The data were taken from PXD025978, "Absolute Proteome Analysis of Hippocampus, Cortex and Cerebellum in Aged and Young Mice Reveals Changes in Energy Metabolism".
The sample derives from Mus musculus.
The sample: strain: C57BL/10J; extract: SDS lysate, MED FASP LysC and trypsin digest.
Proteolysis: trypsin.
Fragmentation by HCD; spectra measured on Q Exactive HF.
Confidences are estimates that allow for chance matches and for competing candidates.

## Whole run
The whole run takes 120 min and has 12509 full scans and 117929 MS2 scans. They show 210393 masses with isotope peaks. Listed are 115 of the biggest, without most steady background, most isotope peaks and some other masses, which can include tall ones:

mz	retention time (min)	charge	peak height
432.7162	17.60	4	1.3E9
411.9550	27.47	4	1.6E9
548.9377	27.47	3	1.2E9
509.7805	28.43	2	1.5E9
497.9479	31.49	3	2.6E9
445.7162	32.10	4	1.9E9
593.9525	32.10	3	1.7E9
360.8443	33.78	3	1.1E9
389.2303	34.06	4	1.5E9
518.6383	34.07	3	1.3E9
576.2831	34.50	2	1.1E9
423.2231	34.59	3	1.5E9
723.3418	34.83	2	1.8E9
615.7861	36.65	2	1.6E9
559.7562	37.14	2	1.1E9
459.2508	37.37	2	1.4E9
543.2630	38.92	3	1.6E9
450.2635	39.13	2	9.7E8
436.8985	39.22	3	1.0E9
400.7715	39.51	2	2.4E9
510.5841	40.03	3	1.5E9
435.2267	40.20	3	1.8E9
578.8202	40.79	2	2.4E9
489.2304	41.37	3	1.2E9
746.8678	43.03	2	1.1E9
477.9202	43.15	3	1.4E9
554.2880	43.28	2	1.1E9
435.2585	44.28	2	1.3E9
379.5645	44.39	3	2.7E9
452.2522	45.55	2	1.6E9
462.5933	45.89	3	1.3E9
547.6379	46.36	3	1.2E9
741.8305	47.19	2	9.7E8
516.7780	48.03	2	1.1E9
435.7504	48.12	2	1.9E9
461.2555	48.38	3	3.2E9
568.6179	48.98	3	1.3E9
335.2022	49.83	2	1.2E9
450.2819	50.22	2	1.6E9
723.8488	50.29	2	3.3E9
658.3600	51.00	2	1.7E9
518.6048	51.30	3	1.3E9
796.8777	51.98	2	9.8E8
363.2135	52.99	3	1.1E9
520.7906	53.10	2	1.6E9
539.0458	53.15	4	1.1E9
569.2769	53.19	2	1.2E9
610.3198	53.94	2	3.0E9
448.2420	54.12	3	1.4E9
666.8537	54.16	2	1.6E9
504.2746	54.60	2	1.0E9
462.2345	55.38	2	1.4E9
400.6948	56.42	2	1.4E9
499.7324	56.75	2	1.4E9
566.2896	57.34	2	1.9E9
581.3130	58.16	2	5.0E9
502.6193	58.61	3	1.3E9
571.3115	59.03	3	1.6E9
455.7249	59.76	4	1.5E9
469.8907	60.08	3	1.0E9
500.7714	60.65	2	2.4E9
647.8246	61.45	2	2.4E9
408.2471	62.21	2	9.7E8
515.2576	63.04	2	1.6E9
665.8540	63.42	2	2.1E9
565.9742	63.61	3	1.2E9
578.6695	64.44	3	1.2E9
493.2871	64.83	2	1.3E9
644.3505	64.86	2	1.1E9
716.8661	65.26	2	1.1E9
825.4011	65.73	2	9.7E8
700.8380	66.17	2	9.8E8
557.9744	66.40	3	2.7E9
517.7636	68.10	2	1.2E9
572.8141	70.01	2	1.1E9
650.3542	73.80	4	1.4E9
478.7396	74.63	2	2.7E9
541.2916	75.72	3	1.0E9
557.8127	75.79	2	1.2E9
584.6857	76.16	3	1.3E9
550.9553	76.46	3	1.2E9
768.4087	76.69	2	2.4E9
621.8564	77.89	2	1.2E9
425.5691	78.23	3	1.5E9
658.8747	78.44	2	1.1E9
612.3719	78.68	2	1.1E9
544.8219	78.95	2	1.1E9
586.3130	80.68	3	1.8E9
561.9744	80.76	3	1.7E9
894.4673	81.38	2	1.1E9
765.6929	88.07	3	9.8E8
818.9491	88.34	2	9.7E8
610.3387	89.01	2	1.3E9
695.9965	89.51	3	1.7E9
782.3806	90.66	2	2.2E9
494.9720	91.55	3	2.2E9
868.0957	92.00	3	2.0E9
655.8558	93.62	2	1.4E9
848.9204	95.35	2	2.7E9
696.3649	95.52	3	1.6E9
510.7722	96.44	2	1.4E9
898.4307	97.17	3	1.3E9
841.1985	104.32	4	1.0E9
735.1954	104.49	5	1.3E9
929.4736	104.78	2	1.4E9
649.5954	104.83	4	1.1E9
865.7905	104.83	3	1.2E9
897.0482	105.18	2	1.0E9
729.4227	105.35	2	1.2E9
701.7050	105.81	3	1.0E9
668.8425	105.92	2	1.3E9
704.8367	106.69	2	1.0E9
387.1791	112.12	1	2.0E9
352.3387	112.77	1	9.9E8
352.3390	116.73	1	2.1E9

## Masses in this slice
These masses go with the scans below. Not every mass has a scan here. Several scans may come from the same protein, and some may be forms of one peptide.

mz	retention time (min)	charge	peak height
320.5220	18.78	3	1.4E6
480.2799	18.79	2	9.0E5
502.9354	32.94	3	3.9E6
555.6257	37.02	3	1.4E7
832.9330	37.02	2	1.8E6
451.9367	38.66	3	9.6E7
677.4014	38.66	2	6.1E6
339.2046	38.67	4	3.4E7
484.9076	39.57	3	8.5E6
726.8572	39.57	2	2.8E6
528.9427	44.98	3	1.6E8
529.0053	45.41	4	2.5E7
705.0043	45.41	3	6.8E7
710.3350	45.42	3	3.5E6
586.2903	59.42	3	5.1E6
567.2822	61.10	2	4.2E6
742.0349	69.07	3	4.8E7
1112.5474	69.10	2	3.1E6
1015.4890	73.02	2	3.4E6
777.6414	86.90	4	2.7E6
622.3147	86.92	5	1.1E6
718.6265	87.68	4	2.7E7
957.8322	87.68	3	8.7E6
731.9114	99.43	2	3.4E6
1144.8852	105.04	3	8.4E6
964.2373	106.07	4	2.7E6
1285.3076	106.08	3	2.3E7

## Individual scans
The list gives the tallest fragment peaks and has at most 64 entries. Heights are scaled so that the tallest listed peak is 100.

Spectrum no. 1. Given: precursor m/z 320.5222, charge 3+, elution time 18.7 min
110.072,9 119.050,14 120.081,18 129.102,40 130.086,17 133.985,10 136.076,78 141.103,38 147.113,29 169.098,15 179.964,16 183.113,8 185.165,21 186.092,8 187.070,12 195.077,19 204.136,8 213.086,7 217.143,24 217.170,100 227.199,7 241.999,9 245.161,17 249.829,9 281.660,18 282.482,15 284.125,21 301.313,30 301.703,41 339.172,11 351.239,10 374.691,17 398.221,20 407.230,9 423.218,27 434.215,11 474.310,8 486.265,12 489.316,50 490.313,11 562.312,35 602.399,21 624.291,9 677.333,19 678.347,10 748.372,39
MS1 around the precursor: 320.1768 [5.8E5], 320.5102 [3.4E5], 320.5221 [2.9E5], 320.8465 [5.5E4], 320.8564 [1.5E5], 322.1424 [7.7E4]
Candidates:
#1 EEVIVRSK 0.95
Source protein: Reticulon-4 (Rtn4, Q99P72)
Fragment ions:
mz,ion
129.102,y1-H2O
130.086,y1-NH3
147.113,y1
245.161,y4^2+
301.703,y5^2+
351.239,y6^2+
398.221,b7-H2O^2+
407.230,b7^2+
489.316,y4
602.399,y5

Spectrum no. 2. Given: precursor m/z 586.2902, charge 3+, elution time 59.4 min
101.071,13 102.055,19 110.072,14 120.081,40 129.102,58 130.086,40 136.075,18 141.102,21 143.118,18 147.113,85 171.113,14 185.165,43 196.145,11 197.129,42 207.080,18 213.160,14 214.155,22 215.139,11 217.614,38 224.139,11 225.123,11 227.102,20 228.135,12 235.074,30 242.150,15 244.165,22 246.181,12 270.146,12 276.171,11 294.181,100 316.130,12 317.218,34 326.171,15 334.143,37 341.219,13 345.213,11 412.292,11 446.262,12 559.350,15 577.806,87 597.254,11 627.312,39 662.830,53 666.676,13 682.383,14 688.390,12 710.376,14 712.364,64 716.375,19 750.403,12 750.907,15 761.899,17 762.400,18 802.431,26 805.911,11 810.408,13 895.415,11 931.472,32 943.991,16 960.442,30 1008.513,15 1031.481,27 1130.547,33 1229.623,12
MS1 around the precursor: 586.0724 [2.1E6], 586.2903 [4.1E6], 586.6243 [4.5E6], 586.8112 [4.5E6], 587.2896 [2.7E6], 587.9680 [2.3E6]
Candidates:
#1 M(ox)SVVAPVREEYADFK 0.90
Source protein: Reticulon-4 (Rtn4, Q99P72)
Fragment ions:
mz,ion
102.055,Imm-E
120.081,Imm-F
129.102,y1-H2O
130.086,y1-NH3
136.075,Imm-Y
147.113,y1
207.080,a2
235.074,b2
270.146,b3-CH4SO
276.171,y2-H2O
294.181,y2
316.130,b3-H2O
334.143,b3
627.312,y10^2+
662.830,y11^2+
712.364,y12^2+
761.899,y13^2+
762.400,y13^2+ iso1

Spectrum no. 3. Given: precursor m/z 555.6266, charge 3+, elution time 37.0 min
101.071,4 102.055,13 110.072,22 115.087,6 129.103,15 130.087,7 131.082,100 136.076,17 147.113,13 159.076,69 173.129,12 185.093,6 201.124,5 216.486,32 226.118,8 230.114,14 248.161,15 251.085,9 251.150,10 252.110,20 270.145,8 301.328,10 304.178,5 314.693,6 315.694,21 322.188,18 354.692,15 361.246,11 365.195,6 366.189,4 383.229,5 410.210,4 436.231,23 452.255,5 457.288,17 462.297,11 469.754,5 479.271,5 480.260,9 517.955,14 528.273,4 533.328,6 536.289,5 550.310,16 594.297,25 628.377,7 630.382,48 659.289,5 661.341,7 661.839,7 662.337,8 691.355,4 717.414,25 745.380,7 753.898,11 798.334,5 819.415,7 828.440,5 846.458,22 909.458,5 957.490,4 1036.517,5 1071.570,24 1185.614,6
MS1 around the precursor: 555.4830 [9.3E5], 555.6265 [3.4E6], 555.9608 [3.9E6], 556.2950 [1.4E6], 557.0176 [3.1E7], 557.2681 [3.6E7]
Candidates:
#1 SAALHNPQESPATLTK 0.99
Source protein: Reticulon-4 (Rtn4, Q99P72)
Fragment ions:
mz,ion
101.071,Imm-Q
102.055,Imm-E
110.072,Imm-H
129.103,y1-H2O
130.087,y1-NH3
131.082,a2
147.113,y1
159.076,b2
185.093,SP internal
226.118,PQ internal
230.114,b3
248.161,y2
251.150,LH internal
252.110,HN internal
270.145,PAT internal
315.694,y6^2+
322.188,ALH internal
361.246,y3
365.195,LHN internal
383.229,PATL internal
410.210,b8^2+
436.231,ALHN internal
462.297,y4
480.260,b5
533.328,y5
536.289,y10^2+
594.297,b6
630.382,y6
661.839,y12^2+
662.337,y12^2+ iso1
691.355,b7
717.414,y7
745.380,y14-NH3^2+
753.898,y14^2+
819.415,b8
828.440,y8-H2O
846.458,y8
957.490,y9-NH3
1071.570,y10
1185.614,y11

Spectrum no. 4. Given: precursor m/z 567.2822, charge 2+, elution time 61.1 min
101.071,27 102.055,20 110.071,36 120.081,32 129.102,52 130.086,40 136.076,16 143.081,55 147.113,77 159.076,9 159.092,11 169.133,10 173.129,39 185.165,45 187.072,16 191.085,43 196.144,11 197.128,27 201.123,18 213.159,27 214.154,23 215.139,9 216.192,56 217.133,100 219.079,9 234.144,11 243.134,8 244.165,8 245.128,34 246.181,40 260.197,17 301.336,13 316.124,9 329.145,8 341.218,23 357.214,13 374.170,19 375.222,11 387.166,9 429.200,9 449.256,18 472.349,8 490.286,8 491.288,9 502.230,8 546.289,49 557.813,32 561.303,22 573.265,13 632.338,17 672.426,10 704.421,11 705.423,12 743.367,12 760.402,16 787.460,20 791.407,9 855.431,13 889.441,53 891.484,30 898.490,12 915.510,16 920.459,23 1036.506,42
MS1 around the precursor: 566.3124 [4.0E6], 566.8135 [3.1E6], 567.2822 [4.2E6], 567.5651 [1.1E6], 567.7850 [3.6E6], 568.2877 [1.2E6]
Candidates:
#1 PFEQAWEVK 0.99
Source protein: Reticulon-4 (Rtn4, Q99P72)
Fragment ions:
mz,ion
101.071,Imm-Q
102.055,Imm-E
120.081,Imm-F
129.102,y1-H2O
130.086,y1-NH3
147.113,y1
159.092,Imm-W
217.133,a2
245.128,b2
246.181,y2
329.145,EQA internal
357.214,y3-H2O
374.170,b3
375.222,y3
387.166,AWE internal
502.230,b4
561.303,y4
573.265,b5
632.338,y5
743.367,y6-NH3
760.402,y6
889.441,y7
1036.506,y8

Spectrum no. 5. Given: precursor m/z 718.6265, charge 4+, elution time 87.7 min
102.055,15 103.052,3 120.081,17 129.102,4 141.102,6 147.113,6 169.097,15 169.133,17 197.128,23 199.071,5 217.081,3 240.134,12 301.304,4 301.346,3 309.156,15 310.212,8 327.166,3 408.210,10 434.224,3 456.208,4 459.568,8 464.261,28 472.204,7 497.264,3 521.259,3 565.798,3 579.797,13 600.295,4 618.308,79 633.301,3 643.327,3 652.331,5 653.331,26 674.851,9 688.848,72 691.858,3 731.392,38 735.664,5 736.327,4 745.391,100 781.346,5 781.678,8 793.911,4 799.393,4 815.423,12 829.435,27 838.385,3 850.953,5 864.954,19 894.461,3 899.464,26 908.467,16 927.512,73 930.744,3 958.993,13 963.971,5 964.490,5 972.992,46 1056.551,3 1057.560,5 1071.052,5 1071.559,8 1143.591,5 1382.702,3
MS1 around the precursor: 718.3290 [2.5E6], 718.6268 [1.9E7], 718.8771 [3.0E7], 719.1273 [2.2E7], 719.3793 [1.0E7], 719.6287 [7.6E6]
Candidates:
#1 RRGSGSVDETLFALPAASEPVIPSSAEK 0.99
Source protein: Reticulon-4 (Rtn4, Q99P72)
Fragment ions:
mz,ion
102.055,Imm-E
120.081,Imm-F
129.102,y1-H2O
141.102,PA-CO internal
147.113,y1
169.097,PA internal
169.133,PV-CO internal
197.128,PV internal
199.071,SE-H2O internal
217.081,SE internal
240.134,PAA internal
310.212,PVI internal
327.166,PAAS internal
408.210,b8^2+
434.224,y4
456.208,PAASE internal
459.568,b13^3+
464.261,y9^2+
472.204,PSSAE internal
497.264,b14^3+
521.259,y5
579.797,b11^2+
600.295,y6-H2O
618.308,y6
653.331,b12^2+
688.848,b13^2+
691.858,y14^2+
731.392,y7
745.391,b14^2+
793.911,b15^2+
829.435,b16^2+
864.954,b17^2+
899.464,b18-H2O^2+
908.467,b18^2+
927.512,y9
972.992,b19^2+
1056.551,y10
1071.052,b21^2+
1071.559,b21^2+ iso1
1143.591,y11
1382.702,y14

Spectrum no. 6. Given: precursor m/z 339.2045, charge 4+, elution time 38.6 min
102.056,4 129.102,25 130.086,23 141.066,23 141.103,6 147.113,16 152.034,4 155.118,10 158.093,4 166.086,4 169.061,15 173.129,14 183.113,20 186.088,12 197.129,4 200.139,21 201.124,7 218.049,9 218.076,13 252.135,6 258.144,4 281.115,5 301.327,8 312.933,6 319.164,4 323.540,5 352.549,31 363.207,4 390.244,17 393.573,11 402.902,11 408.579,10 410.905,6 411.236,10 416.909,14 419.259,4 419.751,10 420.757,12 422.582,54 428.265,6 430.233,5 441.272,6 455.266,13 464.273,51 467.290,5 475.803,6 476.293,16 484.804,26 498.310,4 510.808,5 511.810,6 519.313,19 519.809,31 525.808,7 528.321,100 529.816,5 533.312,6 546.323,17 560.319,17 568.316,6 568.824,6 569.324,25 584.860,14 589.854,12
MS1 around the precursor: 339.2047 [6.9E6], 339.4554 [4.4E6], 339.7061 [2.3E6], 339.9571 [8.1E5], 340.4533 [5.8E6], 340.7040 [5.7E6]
Candidates:
#1 ANLSLLRRPGEK 0.99
Source protein: Splicing factor, proline- and glutamine-rich (Sfpq, Q8VIJ6)
Fragment ions:
mz,ion
102.056,Imm-E
129.102,y1-H2O
130.086,y1-NH3
147.113,y1
158.093,a2
169.061,b2-NH3
173.129,LS-CO internal
183.113,LS-H2O internal
186.088,b2
201.124,LS internal
258.144,y2-H2O
323.540,y8^3+
352.549,y9^3+
363.207,y6-NH3^2+
390.244,y10^3+
419.259,y7-H2O^2+
419.751,y7-NH3^2+
428.265,y7^2+
430.233,y4
475.803,y8-H2O^2+
476.293,y8-NH3^2+
484.804,y8^2+
519.313,y9-H2O^2+
519.809,y9-NH3^2+
528.321,y9^2+
568.316,y5-H2O
584.860,y10^2+

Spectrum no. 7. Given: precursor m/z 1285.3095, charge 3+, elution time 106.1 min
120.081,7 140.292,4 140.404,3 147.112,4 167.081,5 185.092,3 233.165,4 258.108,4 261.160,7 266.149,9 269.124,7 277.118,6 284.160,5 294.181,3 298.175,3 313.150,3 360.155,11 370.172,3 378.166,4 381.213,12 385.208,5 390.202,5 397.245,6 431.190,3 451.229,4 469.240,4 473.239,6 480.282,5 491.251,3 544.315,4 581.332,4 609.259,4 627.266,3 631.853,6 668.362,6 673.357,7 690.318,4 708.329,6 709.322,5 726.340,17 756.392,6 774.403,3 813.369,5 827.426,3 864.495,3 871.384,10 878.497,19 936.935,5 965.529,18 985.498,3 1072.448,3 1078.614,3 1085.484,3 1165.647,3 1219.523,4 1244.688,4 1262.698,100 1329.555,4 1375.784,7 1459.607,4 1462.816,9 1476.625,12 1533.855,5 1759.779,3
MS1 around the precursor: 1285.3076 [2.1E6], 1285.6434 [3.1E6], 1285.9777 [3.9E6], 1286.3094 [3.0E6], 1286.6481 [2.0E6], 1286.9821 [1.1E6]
Candidates:
#1 EQPGNTVSSGQEDFPSVLFETAASLPSLSPLSTVSFK 0.99
Source protein: Reticulon-4 (Rtn4, Q99P72)
Fragment ions:
mz,ion
120.081,Imm-F
147.112,y1
167.081,PS-H2O internal
185.092,PS internal
233.165,LF-CO internal
258.108,b2
261.160,LF internal
266.149,PSV-H2O internal
269.124,PGN internal
277.118,FE internal
284.160,PSV internal
294.181,y2
298.175,SLP internal
360.155,DFP internal
370.172,PGNT internal
378.166,FET internal
381.213,y3
385.208,SLPS internal
390.202,LFE internal
397.245,PSVL internal
469.240,PGNTV internal
480.282,y4
491.251,LFET internal
544.315,PSVLF internal
581.332,y5
609.259,b6-H2O
631.853,y12^2+
668.362,y6
673.357,PSVLFE internal
708.329,b7-H2O
709.322,b7-NH3
726.340,b7
813.369,b8
878.497,y8
965.529,y9
1078.614,y10
1085.484,b11
1165.647,y11
1244.688,y12-H2O
1262.698,y12
1329.555,b13
1375.784,y13
1459.607,b14-NH3
1462.816,y14
1476.625,b14
1533.855,y15
1759.779,b17

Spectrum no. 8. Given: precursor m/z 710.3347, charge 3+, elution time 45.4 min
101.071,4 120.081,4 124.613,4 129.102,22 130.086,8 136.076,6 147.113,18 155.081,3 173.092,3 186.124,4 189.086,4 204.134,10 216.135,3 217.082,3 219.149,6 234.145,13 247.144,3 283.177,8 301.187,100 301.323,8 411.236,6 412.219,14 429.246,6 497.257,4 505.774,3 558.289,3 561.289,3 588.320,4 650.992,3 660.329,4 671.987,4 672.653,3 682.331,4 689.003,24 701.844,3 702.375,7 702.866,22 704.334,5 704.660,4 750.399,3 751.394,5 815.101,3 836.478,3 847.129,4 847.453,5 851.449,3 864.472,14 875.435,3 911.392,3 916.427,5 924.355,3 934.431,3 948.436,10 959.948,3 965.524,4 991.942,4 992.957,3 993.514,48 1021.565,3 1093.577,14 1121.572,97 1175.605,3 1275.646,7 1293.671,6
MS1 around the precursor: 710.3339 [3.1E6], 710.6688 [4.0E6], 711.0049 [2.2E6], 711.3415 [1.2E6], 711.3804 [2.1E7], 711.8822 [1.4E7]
Candidates:
#1 DTYEGSRDVLAARANM(ox)ESK 0.90
Source protein: Reticulon-4 (Rtn4, Q99P72)
Fragment ions:
mz,ion
129.102,y1-H2O
130.086,y1-NH3
136.076,Imm-Y
147.113,y1
173.092,y3-H2O^2+
189.086,a2
216.135,y2-H2O
217.082,b2
234.145,y2
689.003,prec-CH4SO^3+
704.334,prec-H2O^3+
704.660,prec-NH3^3+
875.435,y16^2+
924.355,b8
948.436,b17^2+
991.942,b18^2+

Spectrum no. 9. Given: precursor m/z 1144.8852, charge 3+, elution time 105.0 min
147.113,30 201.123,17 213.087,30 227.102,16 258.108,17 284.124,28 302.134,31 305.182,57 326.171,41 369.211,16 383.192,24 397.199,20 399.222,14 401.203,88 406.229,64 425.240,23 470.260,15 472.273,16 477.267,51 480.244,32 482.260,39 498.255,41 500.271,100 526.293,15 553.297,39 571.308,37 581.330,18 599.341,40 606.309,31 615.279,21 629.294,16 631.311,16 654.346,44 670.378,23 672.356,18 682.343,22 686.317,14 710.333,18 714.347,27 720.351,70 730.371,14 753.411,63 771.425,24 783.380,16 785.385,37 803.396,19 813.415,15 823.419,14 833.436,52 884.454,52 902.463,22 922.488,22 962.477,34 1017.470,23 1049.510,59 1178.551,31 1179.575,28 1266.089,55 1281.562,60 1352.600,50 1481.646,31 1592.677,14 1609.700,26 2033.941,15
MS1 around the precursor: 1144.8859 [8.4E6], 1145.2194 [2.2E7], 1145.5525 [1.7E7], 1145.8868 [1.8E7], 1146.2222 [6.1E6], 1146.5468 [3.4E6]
Candidates:
#1 VTEAVVATMPEGLTPDLVQEACESELNEATGTK 0.99
Source protein: Reticulon-4 (Rtn4, Q99P72)
Fragment ions:
mz,ion
147.113,y1
201.123,b2
213.087,PD internal
227.102,PE internal
258.108,QE internal
284.124,PEG internal
302.134,TEA internal
305.182,y3
326.171,PDL internal
369.211,GLTP internal
383.192,b4-H2O
399.222,EAVV internal
401.203,b4
406.229,y4
425.240,PDLV internal
470.260,LVQE internal
472.273,a5
477.267,y5
482.260,b5-H2O
498.255,PEGLT internal
500.271,b5
553.297,PDLVQ internal
581.330,b6-H2O
599.341,b6
606.309,y6
670.378,b7
682.343,PDLVQE internal
720.351,y7
753.411,b8-H2O
771.425,b8
833.436,y8
884.454,b9-H2O
902.463,b9
962.477,y9
1017.470,y19^2+
1049.510,y10
1178.551,y11
1266.089,y24^2+
1281.562,y12
1352.600,y13
1481.646,y14
1592.677,y15-NH3
1609.700,y15
2033.941,y19

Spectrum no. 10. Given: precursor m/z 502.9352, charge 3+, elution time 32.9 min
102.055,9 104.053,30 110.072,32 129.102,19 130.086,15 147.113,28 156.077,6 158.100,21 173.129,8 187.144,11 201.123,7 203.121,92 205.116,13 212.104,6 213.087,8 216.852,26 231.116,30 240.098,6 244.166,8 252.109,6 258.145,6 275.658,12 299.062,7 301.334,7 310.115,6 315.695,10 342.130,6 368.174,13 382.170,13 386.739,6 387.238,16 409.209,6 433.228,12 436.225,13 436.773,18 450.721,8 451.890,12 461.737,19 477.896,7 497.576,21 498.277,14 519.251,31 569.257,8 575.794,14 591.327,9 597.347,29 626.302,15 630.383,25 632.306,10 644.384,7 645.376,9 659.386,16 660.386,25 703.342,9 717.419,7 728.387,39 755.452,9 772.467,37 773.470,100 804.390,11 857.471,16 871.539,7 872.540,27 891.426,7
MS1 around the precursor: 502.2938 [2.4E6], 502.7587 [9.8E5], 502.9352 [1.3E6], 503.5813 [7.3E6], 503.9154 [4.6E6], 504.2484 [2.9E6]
Compared with scan 3, the neutral mass is about 158.07 Da lighter. Recurring here: scan 3's y1, y6, y6^2+ and y7.
Candidates:
#1 ALHNPQESPATLTK 0.85
Source protein: Reticulon-4 (Rtn4, Q99P72)
Fragment ions:
mz,ion
102.055,Imm-E
110.072,Imm-H
129.102,y1-H2O
130.086,y1-NH3
147.113,y1
315.695,y6^2+
630.383,y6
717.419,y7

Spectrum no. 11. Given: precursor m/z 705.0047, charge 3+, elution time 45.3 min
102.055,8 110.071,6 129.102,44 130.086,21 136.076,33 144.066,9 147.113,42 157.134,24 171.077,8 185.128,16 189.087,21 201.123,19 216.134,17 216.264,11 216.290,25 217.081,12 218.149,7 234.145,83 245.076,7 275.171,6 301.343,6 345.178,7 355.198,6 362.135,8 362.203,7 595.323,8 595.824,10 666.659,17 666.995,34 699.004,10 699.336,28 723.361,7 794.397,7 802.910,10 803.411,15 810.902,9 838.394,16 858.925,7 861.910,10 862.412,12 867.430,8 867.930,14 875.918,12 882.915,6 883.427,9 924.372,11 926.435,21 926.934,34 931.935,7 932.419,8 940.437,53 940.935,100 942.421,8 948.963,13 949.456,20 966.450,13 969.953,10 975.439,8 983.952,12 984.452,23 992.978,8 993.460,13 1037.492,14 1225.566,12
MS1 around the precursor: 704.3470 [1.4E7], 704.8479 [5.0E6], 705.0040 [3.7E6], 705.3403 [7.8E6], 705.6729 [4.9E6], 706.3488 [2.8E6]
Relative to scan 8, this peptide measures about 15.99 Da lighter. Recurring here: that scan's b2, b8, y1 and y2. Moved by the same mass, divided by the ion's charge: scan 8's b17^2+ to 940.437, b18^2+ to 983.952, y16^2+ to 867.430.
Candidates:
#1 DTYEGSRDVLAARANMESK 0.90
Source protein: Reticulon-4 (Rtn4, Q99P72)
Fragment ions:
mz,ion
102.055,Imm-E
129.102,y1-H2O
130.086,y1-NH3
136.076,Imm-Y
147.113,y1
157.134,LA-CO internal
185.128,LA internal
189.087,a2
216.134,y2-H2O
217.081,b2
234.145,y2
345.178,y3-H2O
362.135,b3-H2O
595.323,y11^2+
595.824,y11^2+ iso1
666.659,y18^3+
666.995,y18^3+ iso1
699.004,prec-H2O^3+
699.336,prec-NH3^3+
794.397,y15-NH3^2+
802.910,y15^2+
803.411,y15^2+ iso1
858.925,y16-NH3^2+
867.430,y16^2+
867.930,y16^2+ iso1
875.918,b16^2+
924.372,b8
931.935,b17-NH3^2+
940.437,b17^2+
940.935,b17^2+ iso1
948.963,y17^2+
975.439,b18-NH3^2+
983.952,b18^2+
984.452,b18^2+ iso1

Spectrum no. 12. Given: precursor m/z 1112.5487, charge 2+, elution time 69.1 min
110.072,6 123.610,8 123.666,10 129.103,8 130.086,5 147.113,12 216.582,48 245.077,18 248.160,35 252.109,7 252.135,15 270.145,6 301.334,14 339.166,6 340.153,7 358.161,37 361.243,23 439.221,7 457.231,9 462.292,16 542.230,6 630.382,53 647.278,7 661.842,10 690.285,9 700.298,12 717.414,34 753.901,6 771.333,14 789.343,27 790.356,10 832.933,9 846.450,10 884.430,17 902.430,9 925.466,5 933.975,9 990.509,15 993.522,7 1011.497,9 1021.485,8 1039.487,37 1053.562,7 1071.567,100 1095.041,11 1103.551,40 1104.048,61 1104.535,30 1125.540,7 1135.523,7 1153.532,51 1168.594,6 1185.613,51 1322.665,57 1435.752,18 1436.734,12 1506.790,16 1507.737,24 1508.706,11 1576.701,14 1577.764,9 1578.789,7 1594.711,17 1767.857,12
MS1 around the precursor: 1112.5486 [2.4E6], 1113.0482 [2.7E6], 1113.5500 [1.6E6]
Relative to scan 3, the neutral mass is about 559.22 Da heavier. The peaks in common include scan 3's y4, y6, y7, y8, y10, y11, y12^2+ and y14^2+. Moved by the same mass: scan 3's b3 to 789.343 (b8 here), b5 to 1039.487 (b10 here), b6 to 1153.532 (b11 here).
Candidates:
#1 EDLVCSAALHNPQESPATLTK 0.99
Source protein: Reticulon-4 (Rtn4, Q99P72)
Fragment ions:
mz,ion
110.072,Imm-H
129.103,y1-H2O
130.086,y1-NH3
147.113,y1
245.077,b2
248.160,y2
252.109,HN internal
252.135,PAT-H2O internal
270.145,PAT internal
340.153,b3-H2O
358.161,b3
361.243,y3
439.221,b4-H2O
457.231,b4
462.292,y4
542.230,b5-H2O
630.382,y6
647.278,b6
661.842,y12^2+
700.298,b7-H2O
717.414,y7
753.901,y14^2+
771.333,b8-H2O
789.343,b8
832.933,y16^2+
846.450,y8
884.430,y17^2+
902.430,b9
925.466,y18-NH3^2+
933.975,y18^2+
990.509,y19^2+
1011.497,a10
1021.485,b10-H2O
1039.487,b10
1053.562,y10-H2O
1071.567,y10
1103.551,prec-H2O^2+
1104.048,prec-NH3^2+
1125.540,a11
1135.523,b11-H2O
1153.532,b11
1168.594,y11-NH3
1185.613,y11
1322.665,y12
1435.752,y13
1506.790,y14
1576.701,b15-H2O
1594.711,b15
1767.857,y17

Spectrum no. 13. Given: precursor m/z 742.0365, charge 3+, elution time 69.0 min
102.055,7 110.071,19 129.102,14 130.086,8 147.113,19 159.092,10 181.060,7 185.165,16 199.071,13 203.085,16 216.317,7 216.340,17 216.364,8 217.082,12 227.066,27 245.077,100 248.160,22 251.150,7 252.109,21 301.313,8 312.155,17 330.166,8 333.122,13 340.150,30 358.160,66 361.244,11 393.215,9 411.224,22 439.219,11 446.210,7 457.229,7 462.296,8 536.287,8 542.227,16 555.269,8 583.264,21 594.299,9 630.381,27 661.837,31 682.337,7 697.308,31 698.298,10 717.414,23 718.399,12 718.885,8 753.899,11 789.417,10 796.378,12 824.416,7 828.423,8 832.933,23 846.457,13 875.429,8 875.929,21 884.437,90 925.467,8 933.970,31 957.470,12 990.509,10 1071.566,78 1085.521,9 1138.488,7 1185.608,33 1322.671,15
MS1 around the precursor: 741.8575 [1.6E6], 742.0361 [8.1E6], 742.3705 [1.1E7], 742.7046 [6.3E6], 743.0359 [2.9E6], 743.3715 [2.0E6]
The same neutral mass as scan 12, in a different charge state and at about the same time. The peaks in common include that scan's y11, y12, y12^2+, y14^2+, y16^2+, y17^2+, y18^2+ and y19^2+.
Candidates:
#1 EDLVCSAALHNPQESPATLTK 0.99
Source protein: Reticulon-4 (Rtn4, Q99P72)
Fragment ions:
mz,ion
102.055,a1
110.071,Imm-H
129.102,y1-H2O
130.086,y1-NH3
147.113,y1
203.085,VC internal
217.082,a2
227.066,b2-H2O
245.077,b2
248.160,y2
251.150,LH internal
252.109,HN internal
330.166,a3
333.122,CSAA internal
340.150,b3-H2O
358.160,b3
361.244,y3
439.219,b4-H2O
457.229,b4
462.296,y4
536.287,y10^2+
542.227,b5-H2O
630.381,y6
661.837,y12^2+
717.414,y7
753.899,y14^2+
789.417,y15^2+
824.416,y16-NH3^2+
832.933,y16^2+
846.457,y8
875.429,y17-H2O^2+
875.929,y17-NH3^2+
884.437,y17^2+
925.467,y18-NH3^2+
933.970,y18^2+
990.509,y19^2+
1071.566,y10
1185.608,y11
1322.671,y12

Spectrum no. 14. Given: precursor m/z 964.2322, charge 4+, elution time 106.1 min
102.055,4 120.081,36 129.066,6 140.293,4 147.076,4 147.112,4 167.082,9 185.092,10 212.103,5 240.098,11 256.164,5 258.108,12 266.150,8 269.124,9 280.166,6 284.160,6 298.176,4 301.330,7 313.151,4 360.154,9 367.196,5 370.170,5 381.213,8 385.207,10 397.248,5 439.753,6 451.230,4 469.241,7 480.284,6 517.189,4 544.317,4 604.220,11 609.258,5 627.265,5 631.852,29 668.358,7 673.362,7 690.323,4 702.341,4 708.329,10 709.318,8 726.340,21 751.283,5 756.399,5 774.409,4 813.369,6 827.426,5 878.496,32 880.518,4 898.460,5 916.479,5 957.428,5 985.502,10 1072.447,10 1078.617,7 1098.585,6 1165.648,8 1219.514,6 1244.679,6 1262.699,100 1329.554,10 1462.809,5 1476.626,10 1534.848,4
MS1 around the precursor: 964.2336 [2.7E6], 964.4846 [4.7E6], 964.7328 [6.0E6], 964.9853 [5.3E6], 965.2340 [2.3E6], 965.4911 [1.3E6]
The same neutral mass as scan 7, in a different charge state and at about the same time. Recurring here: scan 7's y4, y6, y8, y10, y11, y12, y12^2+ and y14.
Candidates:
#1 EQPGNTVSSGQEDFPSVLFETAASLPSLSPLSTVSFK 0.90
Source protein: Reticulon-4 (Rtn4, Q99P72)
Fragment ions:
mz,ion
102.055,a1
120.081,Imm-F
147.112,y1
167.082,PS-H2O internal
185.092,PS internal
240.098,b2-H2O
258.108,b2
266.150,PSV-H2O internal
269.124,PGN internal
280.166,SLP-H2O internal
284.160,PSV internal
298.176,SLP internal
360.154,DFP internal
370.170,PGNT internal
381.213,y3
385.207,SLPS internal
439.753,y8^2+
469.241,PGNTV internal
480.284,y4
609.258,b6-H2O
627.265,b6
631.852,y12^2+
668.358,y6
708.329,b7-H2O
709.318,b7-NH3
726.340,b7
813.369,b8
878.496,y8
957.428,b10
1078.617,y10
1165.648,y11
1244.679,y12-H2O
1262.699,y12
1329.554,b13
1462.809,y14
1476.626,b14

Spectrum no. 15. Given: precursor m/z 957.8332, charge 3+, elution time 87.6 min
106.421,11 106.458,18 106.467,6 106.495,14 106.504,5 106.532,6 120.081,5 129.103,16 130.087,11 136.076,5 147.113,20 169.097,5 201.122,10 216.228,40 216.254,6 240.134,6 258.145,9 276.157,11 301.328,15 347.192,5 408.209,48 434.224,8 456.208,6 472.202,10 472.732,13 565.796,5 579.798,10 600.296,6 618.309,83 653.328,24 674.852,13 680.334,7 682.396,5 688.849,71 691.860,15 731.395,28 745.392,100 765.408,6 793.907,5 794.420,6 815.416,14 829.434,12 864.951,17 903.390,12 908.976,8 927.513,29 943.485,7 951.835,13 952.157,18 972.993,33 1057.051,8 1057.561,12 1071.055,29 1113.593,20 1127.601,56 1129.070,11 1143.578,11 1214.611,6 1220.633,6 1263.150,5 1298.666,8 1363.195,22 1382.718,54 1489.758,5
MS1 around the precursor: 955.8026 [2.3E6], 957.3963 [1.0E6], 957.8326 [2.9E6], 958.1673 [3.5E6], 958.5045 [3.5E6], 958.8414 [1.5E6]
Same neutral mass as scan 5, in a different charge state and at about the same time. The peaks in common include that scan's y1, y4, y6, y7, y9, y11, y14 and y14^2+.
Candidates:
#1 RRGSGSVDETLFALPAASEPVIPSSAEK 0.99
Source protein: Reticulon-4 (Rtn4, Q99P72)
Fragment ions:
mz,ion
120.081,Imm-F
129.103,y1-H2O
130.087,y1-NH3
147.113,y1
169.097,PA internal
240.134,PAA internal
258.145,y2-H2O
276.157,y2
347.192,y3
408.209,b8^2+
434.224,y4
456.208,PAASE internal
472.202,PSSAE internal
472.732,b9^2+
579.798,b11^2+
600.296,y6-H2O
618.309,y6
653.328,b12^2+
680.334,b13-NH3^2+
688.849,b13^2+
691.860,y14^2+
731.395,y7
745.392,b14^2+
793.907,b15^2+
815.416,b8
829.434,b16^2+
864.951,b17^2+
927.513,y9
951.835,prec-H2O^3+
952.157,prec-NH3^3+
972.993,b19^2+
1071.055,b21^2+
1127.601,b22^2+
1143.578,y11
1214.611,y12
1263.150,b25^2+
1298.666,b26^2+
1363.195,b27^2+
1382.718,y14
1489.758,b14

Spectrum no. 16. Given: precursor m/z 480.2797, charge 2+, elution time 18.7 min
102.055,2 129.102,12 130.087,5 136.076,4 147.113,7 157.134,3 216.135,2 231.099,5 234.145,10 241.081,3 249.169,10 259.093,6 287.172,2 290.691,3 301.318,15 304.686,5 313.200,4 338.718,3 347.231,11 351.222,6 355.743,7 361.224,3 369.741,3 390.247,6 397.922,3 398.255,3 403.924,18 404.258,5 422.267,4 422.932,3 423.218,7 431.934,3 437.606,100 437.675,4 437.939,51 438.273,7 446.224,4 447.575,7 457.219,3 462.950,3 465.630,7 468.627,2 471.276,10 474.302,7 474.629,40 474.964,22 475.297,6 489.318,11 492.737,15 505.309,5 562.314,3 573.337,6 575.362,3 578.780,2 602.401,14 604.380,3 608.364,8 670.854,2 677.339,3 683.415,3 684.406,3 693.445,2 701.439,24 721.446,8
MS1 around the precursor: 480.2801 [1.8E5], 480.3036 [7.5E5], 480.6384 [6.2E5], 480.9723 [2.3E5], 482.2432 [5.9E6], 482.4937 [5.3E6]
Same neutral mass as scan 1, in a different charge state and at about the same time. Recurring here: scan 1's y1, y4 and y5.
Candidates:
#1 EEVIVRSK 0.90
Source protein: Reticulon-4 (Rtn4, Q99P72)
Fragment ions:
mz,ion
102.055,a1
129.102,y1-H2O
130.087,y1-NH3
147.113,y1
216.135,y2-H2O
231.099,a2
234.145,y2
241.081,b2-H2O
259.093,b2
390.247,y3
471.276,prec-H2O^2+
489.318,y4
602.401,y5

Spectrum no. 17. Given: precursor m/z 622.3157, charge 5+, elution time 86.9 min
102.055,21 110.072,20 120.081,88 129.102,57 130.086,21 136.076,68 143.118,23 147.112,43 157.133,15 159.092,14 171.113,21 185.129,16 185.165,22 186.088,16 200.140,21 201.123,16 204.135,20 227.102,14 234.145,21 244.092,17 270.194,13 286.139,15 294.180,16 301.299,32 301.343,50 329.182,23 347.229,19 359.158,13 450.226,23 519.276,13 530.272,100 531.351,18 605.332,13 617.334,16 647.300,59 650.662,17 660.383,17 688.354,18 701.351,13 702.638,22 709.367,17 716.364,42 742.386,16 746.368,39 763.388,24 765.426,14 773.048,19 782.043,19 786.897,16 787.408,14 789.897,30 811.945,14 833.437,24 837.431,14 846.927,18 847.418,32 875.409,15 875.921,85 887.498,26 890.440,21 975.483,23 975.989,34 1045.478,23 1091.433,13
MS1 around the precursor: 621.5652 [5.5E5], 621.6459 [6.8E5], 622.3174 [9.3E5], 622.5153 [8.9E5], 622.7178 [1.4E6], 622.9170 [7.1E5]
Candidates:
#1 KPEEYVGQNIGLSTCRHTAEEYAALLSK 0.90
Source protein: NmrA-like family domain-containing protein 1 (Nmral1, Q8K2T1)
Fragment ions:
mz,ion
102.055,Imm-E
110.072,Imm-H
129.102,y1-H2O
130.086,y1-NH3
136.076,Imm-Y
147.112,y1
234.145,y2
347.229,y3
531.351,y5
647.300,b5
650.662,y18^3+
688.354,y19^3+
746.368,b6
787.408,y14-H2O^2+
846.927,y15^2+
890.440,y16^2+
975.483,y18^2+
975.989,y18^2+ iso1
1045.478,b9

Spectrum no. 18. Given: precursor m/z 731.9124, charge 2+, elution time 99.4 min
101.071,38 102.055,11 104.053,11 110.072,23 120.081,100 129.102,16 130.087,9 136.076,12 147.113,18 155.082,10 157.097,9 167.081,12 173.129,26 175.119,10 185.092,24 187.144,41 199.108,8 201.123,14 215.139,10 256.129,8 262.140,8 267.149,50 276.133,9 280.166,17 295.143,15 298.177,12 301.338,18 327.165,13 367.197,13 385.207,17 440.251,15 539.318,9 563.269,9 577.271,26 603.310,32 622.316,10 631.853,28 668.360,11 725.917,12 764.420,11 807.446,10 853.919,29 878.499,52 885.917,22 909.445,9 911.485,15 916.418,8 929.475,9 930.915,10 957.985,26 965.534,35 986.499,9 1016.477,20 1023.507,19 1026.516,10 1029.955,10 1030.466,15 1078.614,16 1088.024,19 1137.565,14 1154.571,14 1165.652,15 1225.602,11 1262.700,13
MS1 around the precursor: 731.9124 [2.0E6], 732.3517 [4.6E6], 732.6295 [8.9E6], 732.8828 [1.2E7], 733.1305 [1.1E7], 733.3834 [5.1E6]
Relative to scan 14, the neutral mass is about 2391.09 Da lighter. Shared peaks include scan 14's y1, y6, y8, y10, y11, y12 and y12^2+.
Candidates:
#1 SLPSLSPLSTVSFK 0.99
Source protein: Reticulon-4 (Rtn4, Q99P72)
Fragment ions:
mz,ion
120.081,Imm-F
129.102,y1-H2O
130.087,y1-NH3
147.113,y1
173.129,a2
201.123,b2
280.166,b3-H2O
298.177,b3
367.197,b4-H2O
385.207,b4
631.853,y12^2+
668.360,y6
764.420,y7-NH3
878.499,y8
965.534,y9
1078.614,y10
1165.652,y11
1262.700,y12

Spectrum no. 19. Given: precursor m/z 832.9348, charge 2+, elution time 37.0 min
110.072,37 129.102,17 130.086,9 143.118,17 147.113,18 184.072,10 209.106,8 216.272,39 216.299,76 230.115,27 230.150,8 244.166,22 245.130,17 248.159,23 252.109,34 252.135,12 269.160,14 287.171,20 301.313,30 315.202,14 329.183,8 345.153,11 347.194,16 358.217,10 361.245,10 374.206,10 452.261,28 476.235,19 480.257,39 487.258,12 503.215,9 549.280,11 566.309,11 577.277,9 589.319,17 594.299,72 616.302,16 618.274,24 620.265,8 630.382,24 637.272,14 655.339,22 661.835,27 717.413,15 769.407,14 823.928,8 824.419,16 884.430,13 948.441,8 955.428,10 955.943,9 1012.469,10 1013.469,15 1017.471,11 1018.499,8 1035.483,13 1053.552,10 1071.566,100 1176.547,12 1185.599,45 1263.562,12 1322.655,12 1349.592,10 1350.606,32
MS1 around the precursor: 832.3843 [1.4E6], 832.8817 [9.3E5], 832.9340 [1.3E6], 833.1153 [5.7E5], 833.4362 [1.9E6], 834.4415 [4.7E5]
Same neutral mass as scan 3, at another charge and at about the same time. Shared peaks include scan 3's y1, y2, y3, y6, y7, y10, y11 and y12^2+.
Candidates:
#1 SAALHNPQESPATLTK 0.99
Source protein: Reticulon-4 (Rtn4, Q99P72)
Fragment ions:
mz,ion
110.072,Imm-H
129.102,y1-H2O
130.086,y1-NH3
147.113,y1
230.115,b3
230.150,y2-H2O
248.159,y2
252.109,HN internal
361.245,y3
452.261,a5
480.257,b5
577.277,b6-NH3
594.299,b6
630.382,y6
661.835,y12^2+
717.413,y7
823.928,prec-H2O^2+
824.419,prec-NH3^2+
948.441,b9
1017.471,b10-H2O
1035.483,b10
1053.552,y10-H2O
1071.566,y10
1185.599,y11
1322.655,y12

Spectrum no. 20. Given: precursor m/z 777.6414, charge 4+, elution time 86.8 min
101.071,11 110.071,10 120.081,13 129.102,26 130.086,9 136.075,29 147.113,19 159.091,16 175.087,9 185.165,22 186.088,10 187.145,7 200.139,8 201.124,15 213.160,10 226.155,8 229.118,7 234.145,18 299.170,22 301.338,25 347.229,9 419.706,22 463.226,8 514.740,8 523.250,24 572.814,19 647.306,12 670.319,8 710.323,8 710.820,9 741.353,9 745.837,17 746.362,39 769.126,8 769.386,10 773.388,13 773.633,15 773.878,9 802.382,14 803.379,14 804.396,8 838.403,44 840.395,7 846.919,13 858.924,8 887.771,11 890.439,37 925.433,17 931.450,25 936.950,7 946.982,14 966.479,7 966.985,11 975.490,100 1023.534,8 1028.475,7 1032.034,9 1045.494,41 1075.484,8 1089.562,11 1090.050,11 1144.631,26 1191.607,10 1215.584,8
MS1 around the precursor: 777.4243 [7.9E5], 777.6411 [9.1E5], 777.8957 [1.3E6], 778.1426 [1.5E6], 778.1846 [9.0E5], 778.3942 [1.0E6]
The same neutral mass as scan 17, in a different charge state and at about the same time. Recurring here: that scan's b5, b9, y1, y2, y3, y15^2+, y16^2+ and y18^2+.
Candidates:
#1 KPEEYVGQNIGLSTCRHTAEEYAALLSK 0.99
Source protein: NmrA-like family domain-containing protein 1 (Nmral1, Q8K2T1)
Fragment ions:
mz,ion
101.071,Imm-Q
110.071,Imm-H
129.102,y1-H2O
130.086,y1-NH3
136.075,Imm-Y
147.113,y1
186.088,GQ internal
201.124,LS internal
226.155,b2
234.145,y2
347.229,y3
514.740,b9-NH3^2+
523.250,b9^2+
647.306,b5
773.388,prec-NH3^4+
773.633,prec-NH3^4+ iso1
773.878,prec-NH3^4+ iso2
838.403,y15-NH3^2+
846.919,y15^2+
890.439,y16^2+
931.450,b8
946.982,y17^2+
966.479,y18-H2O^2+
966.985,y18-NH3^2+
975.490,y18^2+
1023.534,y9
1028.475,b9-NH3
1032.034,y19^2+
1045.494,b9

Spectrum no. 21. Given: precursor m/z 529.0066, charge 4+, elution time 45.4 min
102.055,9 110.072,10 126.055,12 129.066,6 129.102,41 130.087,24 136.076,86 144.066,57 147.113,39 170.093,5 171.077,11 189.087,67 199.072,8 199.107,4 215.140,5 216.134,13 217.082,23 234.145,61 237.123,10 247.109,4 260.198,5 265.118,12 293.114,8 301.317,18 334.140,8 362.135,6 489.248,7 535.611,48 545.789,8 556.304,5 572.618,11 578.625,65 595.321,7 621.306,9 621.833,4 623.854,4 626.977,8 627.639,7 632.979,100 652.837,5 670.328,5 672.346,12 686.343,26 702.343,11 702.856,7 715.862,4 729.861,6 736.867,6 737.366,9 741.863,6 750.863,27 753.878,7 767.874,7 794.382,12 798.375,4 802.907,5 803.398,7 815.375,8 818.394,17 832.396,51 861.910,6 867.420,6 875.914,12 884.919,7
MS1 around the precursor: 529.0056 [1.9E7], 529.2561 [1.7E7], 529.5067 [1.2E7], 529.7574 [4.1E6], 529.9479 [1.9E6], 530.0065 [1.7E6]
The same neutral mass as scan 11, at another charge and at about the same time. The peaks in common include that scan's b2, b16^2+, y1, y2, y11^2+ and y15^2+.
Candidates:
#1 DTYEGSRDVLAARANMESK 0.99
Source protein: Reticulon-4 (Rtn4, Q99P72)
Fragment ions:
mz,ion
102.055,Imm-E
129.102,y1-H2O
130.087,y1-NH3
136.076,Imm-Y
147.113,y1
189.087,a2
199.072,b2-H2O
216.134,y2-H2O
217.082,b2
234.145,y2
237.123,TY-CO internal
247.109,TY-H2O internal
265.118,TY internal
293.114,YE internal
362.135,b3-H2O
489.248,y9^2+
535.611,y15^3+
545.789,y10^2+
578.625,y16^3+
595.321,y11^2+
632.979,y17^3+
652.837,y12^2+
802.907,y15^2+
875.914,b16^2+

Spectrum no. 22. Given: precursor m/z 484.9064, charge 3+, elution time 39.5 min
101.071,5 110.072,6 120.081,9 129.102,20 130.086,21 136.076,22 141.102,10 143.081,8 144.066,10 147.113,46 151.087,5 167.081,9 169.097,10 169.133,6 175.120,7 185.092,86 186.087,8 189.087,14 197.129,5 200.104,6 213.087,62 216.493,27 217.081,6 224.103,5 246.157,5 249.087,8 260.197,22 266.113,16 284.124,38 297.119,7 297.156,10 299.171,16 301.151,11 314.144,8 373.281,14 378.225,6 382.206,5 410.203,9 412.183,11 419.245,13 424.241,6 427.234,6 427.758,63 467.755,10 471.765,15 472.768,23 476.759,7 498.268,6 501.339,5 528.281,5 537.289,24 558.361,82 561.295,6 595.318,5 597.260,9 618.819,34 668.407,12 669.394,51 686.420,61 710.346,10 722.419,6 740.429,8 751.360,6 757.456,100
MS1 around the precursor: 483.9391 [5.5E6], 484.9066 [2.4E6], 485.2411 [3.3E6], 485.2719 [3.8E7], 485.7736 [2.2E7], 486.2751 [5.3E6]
Against scan 11, the neutral mass is about 660.29 Da lighter. Recurring here: scan 11's b2. Shifted by that mass, divided by the ion's charge: that scan's y15^2+ to 472.768 (y9^2+ here), y16^2+ to 537.289 (y10^2+ here), y17^2+ to 618.819 (y11^2+ here).
Candidates:
#1 DTYEGSRDVLAAR 0.90
Source protein: Reticulon-4 (Rtn4, Q99P72)
Fragment ions:
mz,ion
136.076,Imm-Y
175.120,y1
189.087,a2
217.081,b2
246.157,y2
472.768,y9^2+
528.281,y10-H2O^2+
537.289,y10^2+
618.819,y11^2+
Probable co-eluting peptide: DPAQGQLLK, charge 2, m/z 485.27; its peaks: y1 147.113, b2 213.087, y2 260.197, b3 284.124, y3 373.281, b4 412.183, y4 501.339, y5 558.361, b6 597.260, y6 686.420, b7 710.346, y7 757.456

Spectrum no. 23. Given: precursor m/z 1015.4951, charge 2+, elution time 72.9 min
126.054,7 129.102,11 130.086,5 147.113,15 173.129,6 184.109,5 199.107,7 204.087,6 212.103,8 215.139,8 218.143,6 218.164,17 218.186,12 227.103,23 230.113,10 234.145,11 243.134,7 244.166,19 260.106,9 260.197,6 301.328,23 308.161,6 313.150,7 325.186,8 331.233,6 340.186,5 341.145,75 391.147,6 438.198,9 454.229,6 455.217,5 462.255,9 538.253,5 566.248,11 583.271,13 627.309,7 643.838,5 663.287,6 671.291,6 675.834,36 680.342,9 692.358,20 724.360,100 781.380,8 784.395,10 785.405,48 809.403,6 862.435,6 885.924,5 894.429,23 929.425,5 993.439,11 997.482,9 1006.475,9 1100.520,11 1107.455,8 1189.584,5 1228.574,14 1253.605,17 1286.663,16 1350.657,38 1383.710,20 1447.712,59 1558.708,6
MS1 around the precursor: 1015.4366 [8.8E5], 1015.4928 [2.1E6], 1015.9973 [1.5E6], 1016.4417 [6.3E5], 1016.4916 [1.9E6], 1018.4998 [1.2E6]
Candidates:
#1 LEPENPPPYEEAM(ox)SVALK 0.99
Source protein: Reticulon-4 (Rtn4, Q99P72)
Fragment ions:
mz,ion
129.102,y1-H2O
130.086,y1-NH3
147.113,y1
184.109,NP-CO internal
199.107,EP-CO internal
212.103,NP internal
215.139,a2
227.103,EP internal
243.134,b2
260.197,y2
331.233,y3
340.186,b3
341.145,PEN internal
438.198,PENP internal
566.248,b5-NH3
583.271,b5
627.309,y11^2+
643.838,y12-CH4SO^2+
675.834,y12^2+
692.358,y13-CH4SO^2+
724.360,y13^2+
781.380,y14^2+
862.435,y16-CH4SO^2+
885.924,y16-NH3^2+
894.429,y16^2+
1253.605,y11
1286.663,y12-CH4SO
1350.657,y12
1383.710,y13-CH4SO
1447.712,y13

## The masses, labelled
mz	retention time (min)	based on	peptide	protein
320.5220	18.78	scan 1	EEVIVRSK	Rtn4
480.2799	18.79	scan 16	EEVIVRSK	Rtn4
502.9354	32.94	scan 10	ALHNPQESPATLTK	Rtn4
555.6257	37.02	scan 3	SAALHNPQESPATLTK	Rtn4
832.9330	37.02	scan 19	SAALHNPQESPATLTK	Rtn4
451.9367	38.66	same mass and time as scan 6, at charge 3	ANLSLLRRPGEK	Sfpq
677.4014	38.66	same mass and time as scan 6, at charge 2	ANLSLLRRPGEK	Sfpq
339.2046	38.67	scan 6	ANLSLLRRPGEK	Sfpq
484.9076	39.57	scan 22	DTYEGSRDVLAAR	Rtn4
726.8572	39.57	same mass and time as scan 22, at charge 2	DTYEGSRDVLAAR	Rtn4
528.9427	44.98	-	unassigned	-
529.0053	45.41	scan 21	DTYEGSRDVLAARANMESK	Rtn4
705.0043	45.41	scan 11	DTYEGSRDVLAARANMESK	Rtn4
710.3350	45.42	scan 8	DTYEGSRDVLAARANM(ox)ESK	Rtn4
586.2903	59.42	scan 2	M(ox)SVVAPVREEYADFK	Rtn4
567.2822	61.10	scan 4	PFEQAWEVK	Rtn4
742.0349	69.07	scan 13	EDLVCSAALHNPQESPATLTK	Rtn4
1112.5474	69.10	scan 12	EDLVCSAALHNPQESPATLTK	Rtn4
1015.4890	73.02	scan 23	LEPENPPPYEEAM(ox)SVALK	Rtn4
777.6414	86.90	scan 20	KPEEYVGQNIGLSTCRHTAEEYAALLSK	Nmral1
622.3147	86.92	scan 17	KPEEYVGQNIGLSTCRHTAEEYAALLSK	Nmral1
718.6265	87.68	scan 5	RRGSGSVDETLFALPAASEPVIPSSAEK	Rtn4
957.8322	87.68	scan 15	RRGSGSVDETLFALPAASEPVIPSSAEK	Rtn4
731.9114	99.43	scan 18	SLPSLSPLSTVSFK	Rtn4
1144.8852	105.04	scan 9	VTEAVVATMPEGLTPDLVQEACESELNEATGTK	Rtn4
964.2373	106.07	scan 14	EQPGNTVSSGQEDFPSVLFETAASLPSLSPLSTVSFK	Rtn4
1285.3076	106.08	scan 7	EQPGNTVSSGQEDFPSVLFETAASLPSLSPLSTVSFK	Rtn4

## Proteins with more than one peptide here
- Scans 1, 2, 3, 4, 5, 7, 8, 9, 10, 11, 12, 13, 14, 15, 16, 18, 19, 21, 22 and 23: 13 peptides of Reticulon-4 (Rtn4, Q99P72). These scans cover residues 162-189, 195-231, 305-312, 315-335, 357-399, 516-548 and 630-647 of its 1162 residues.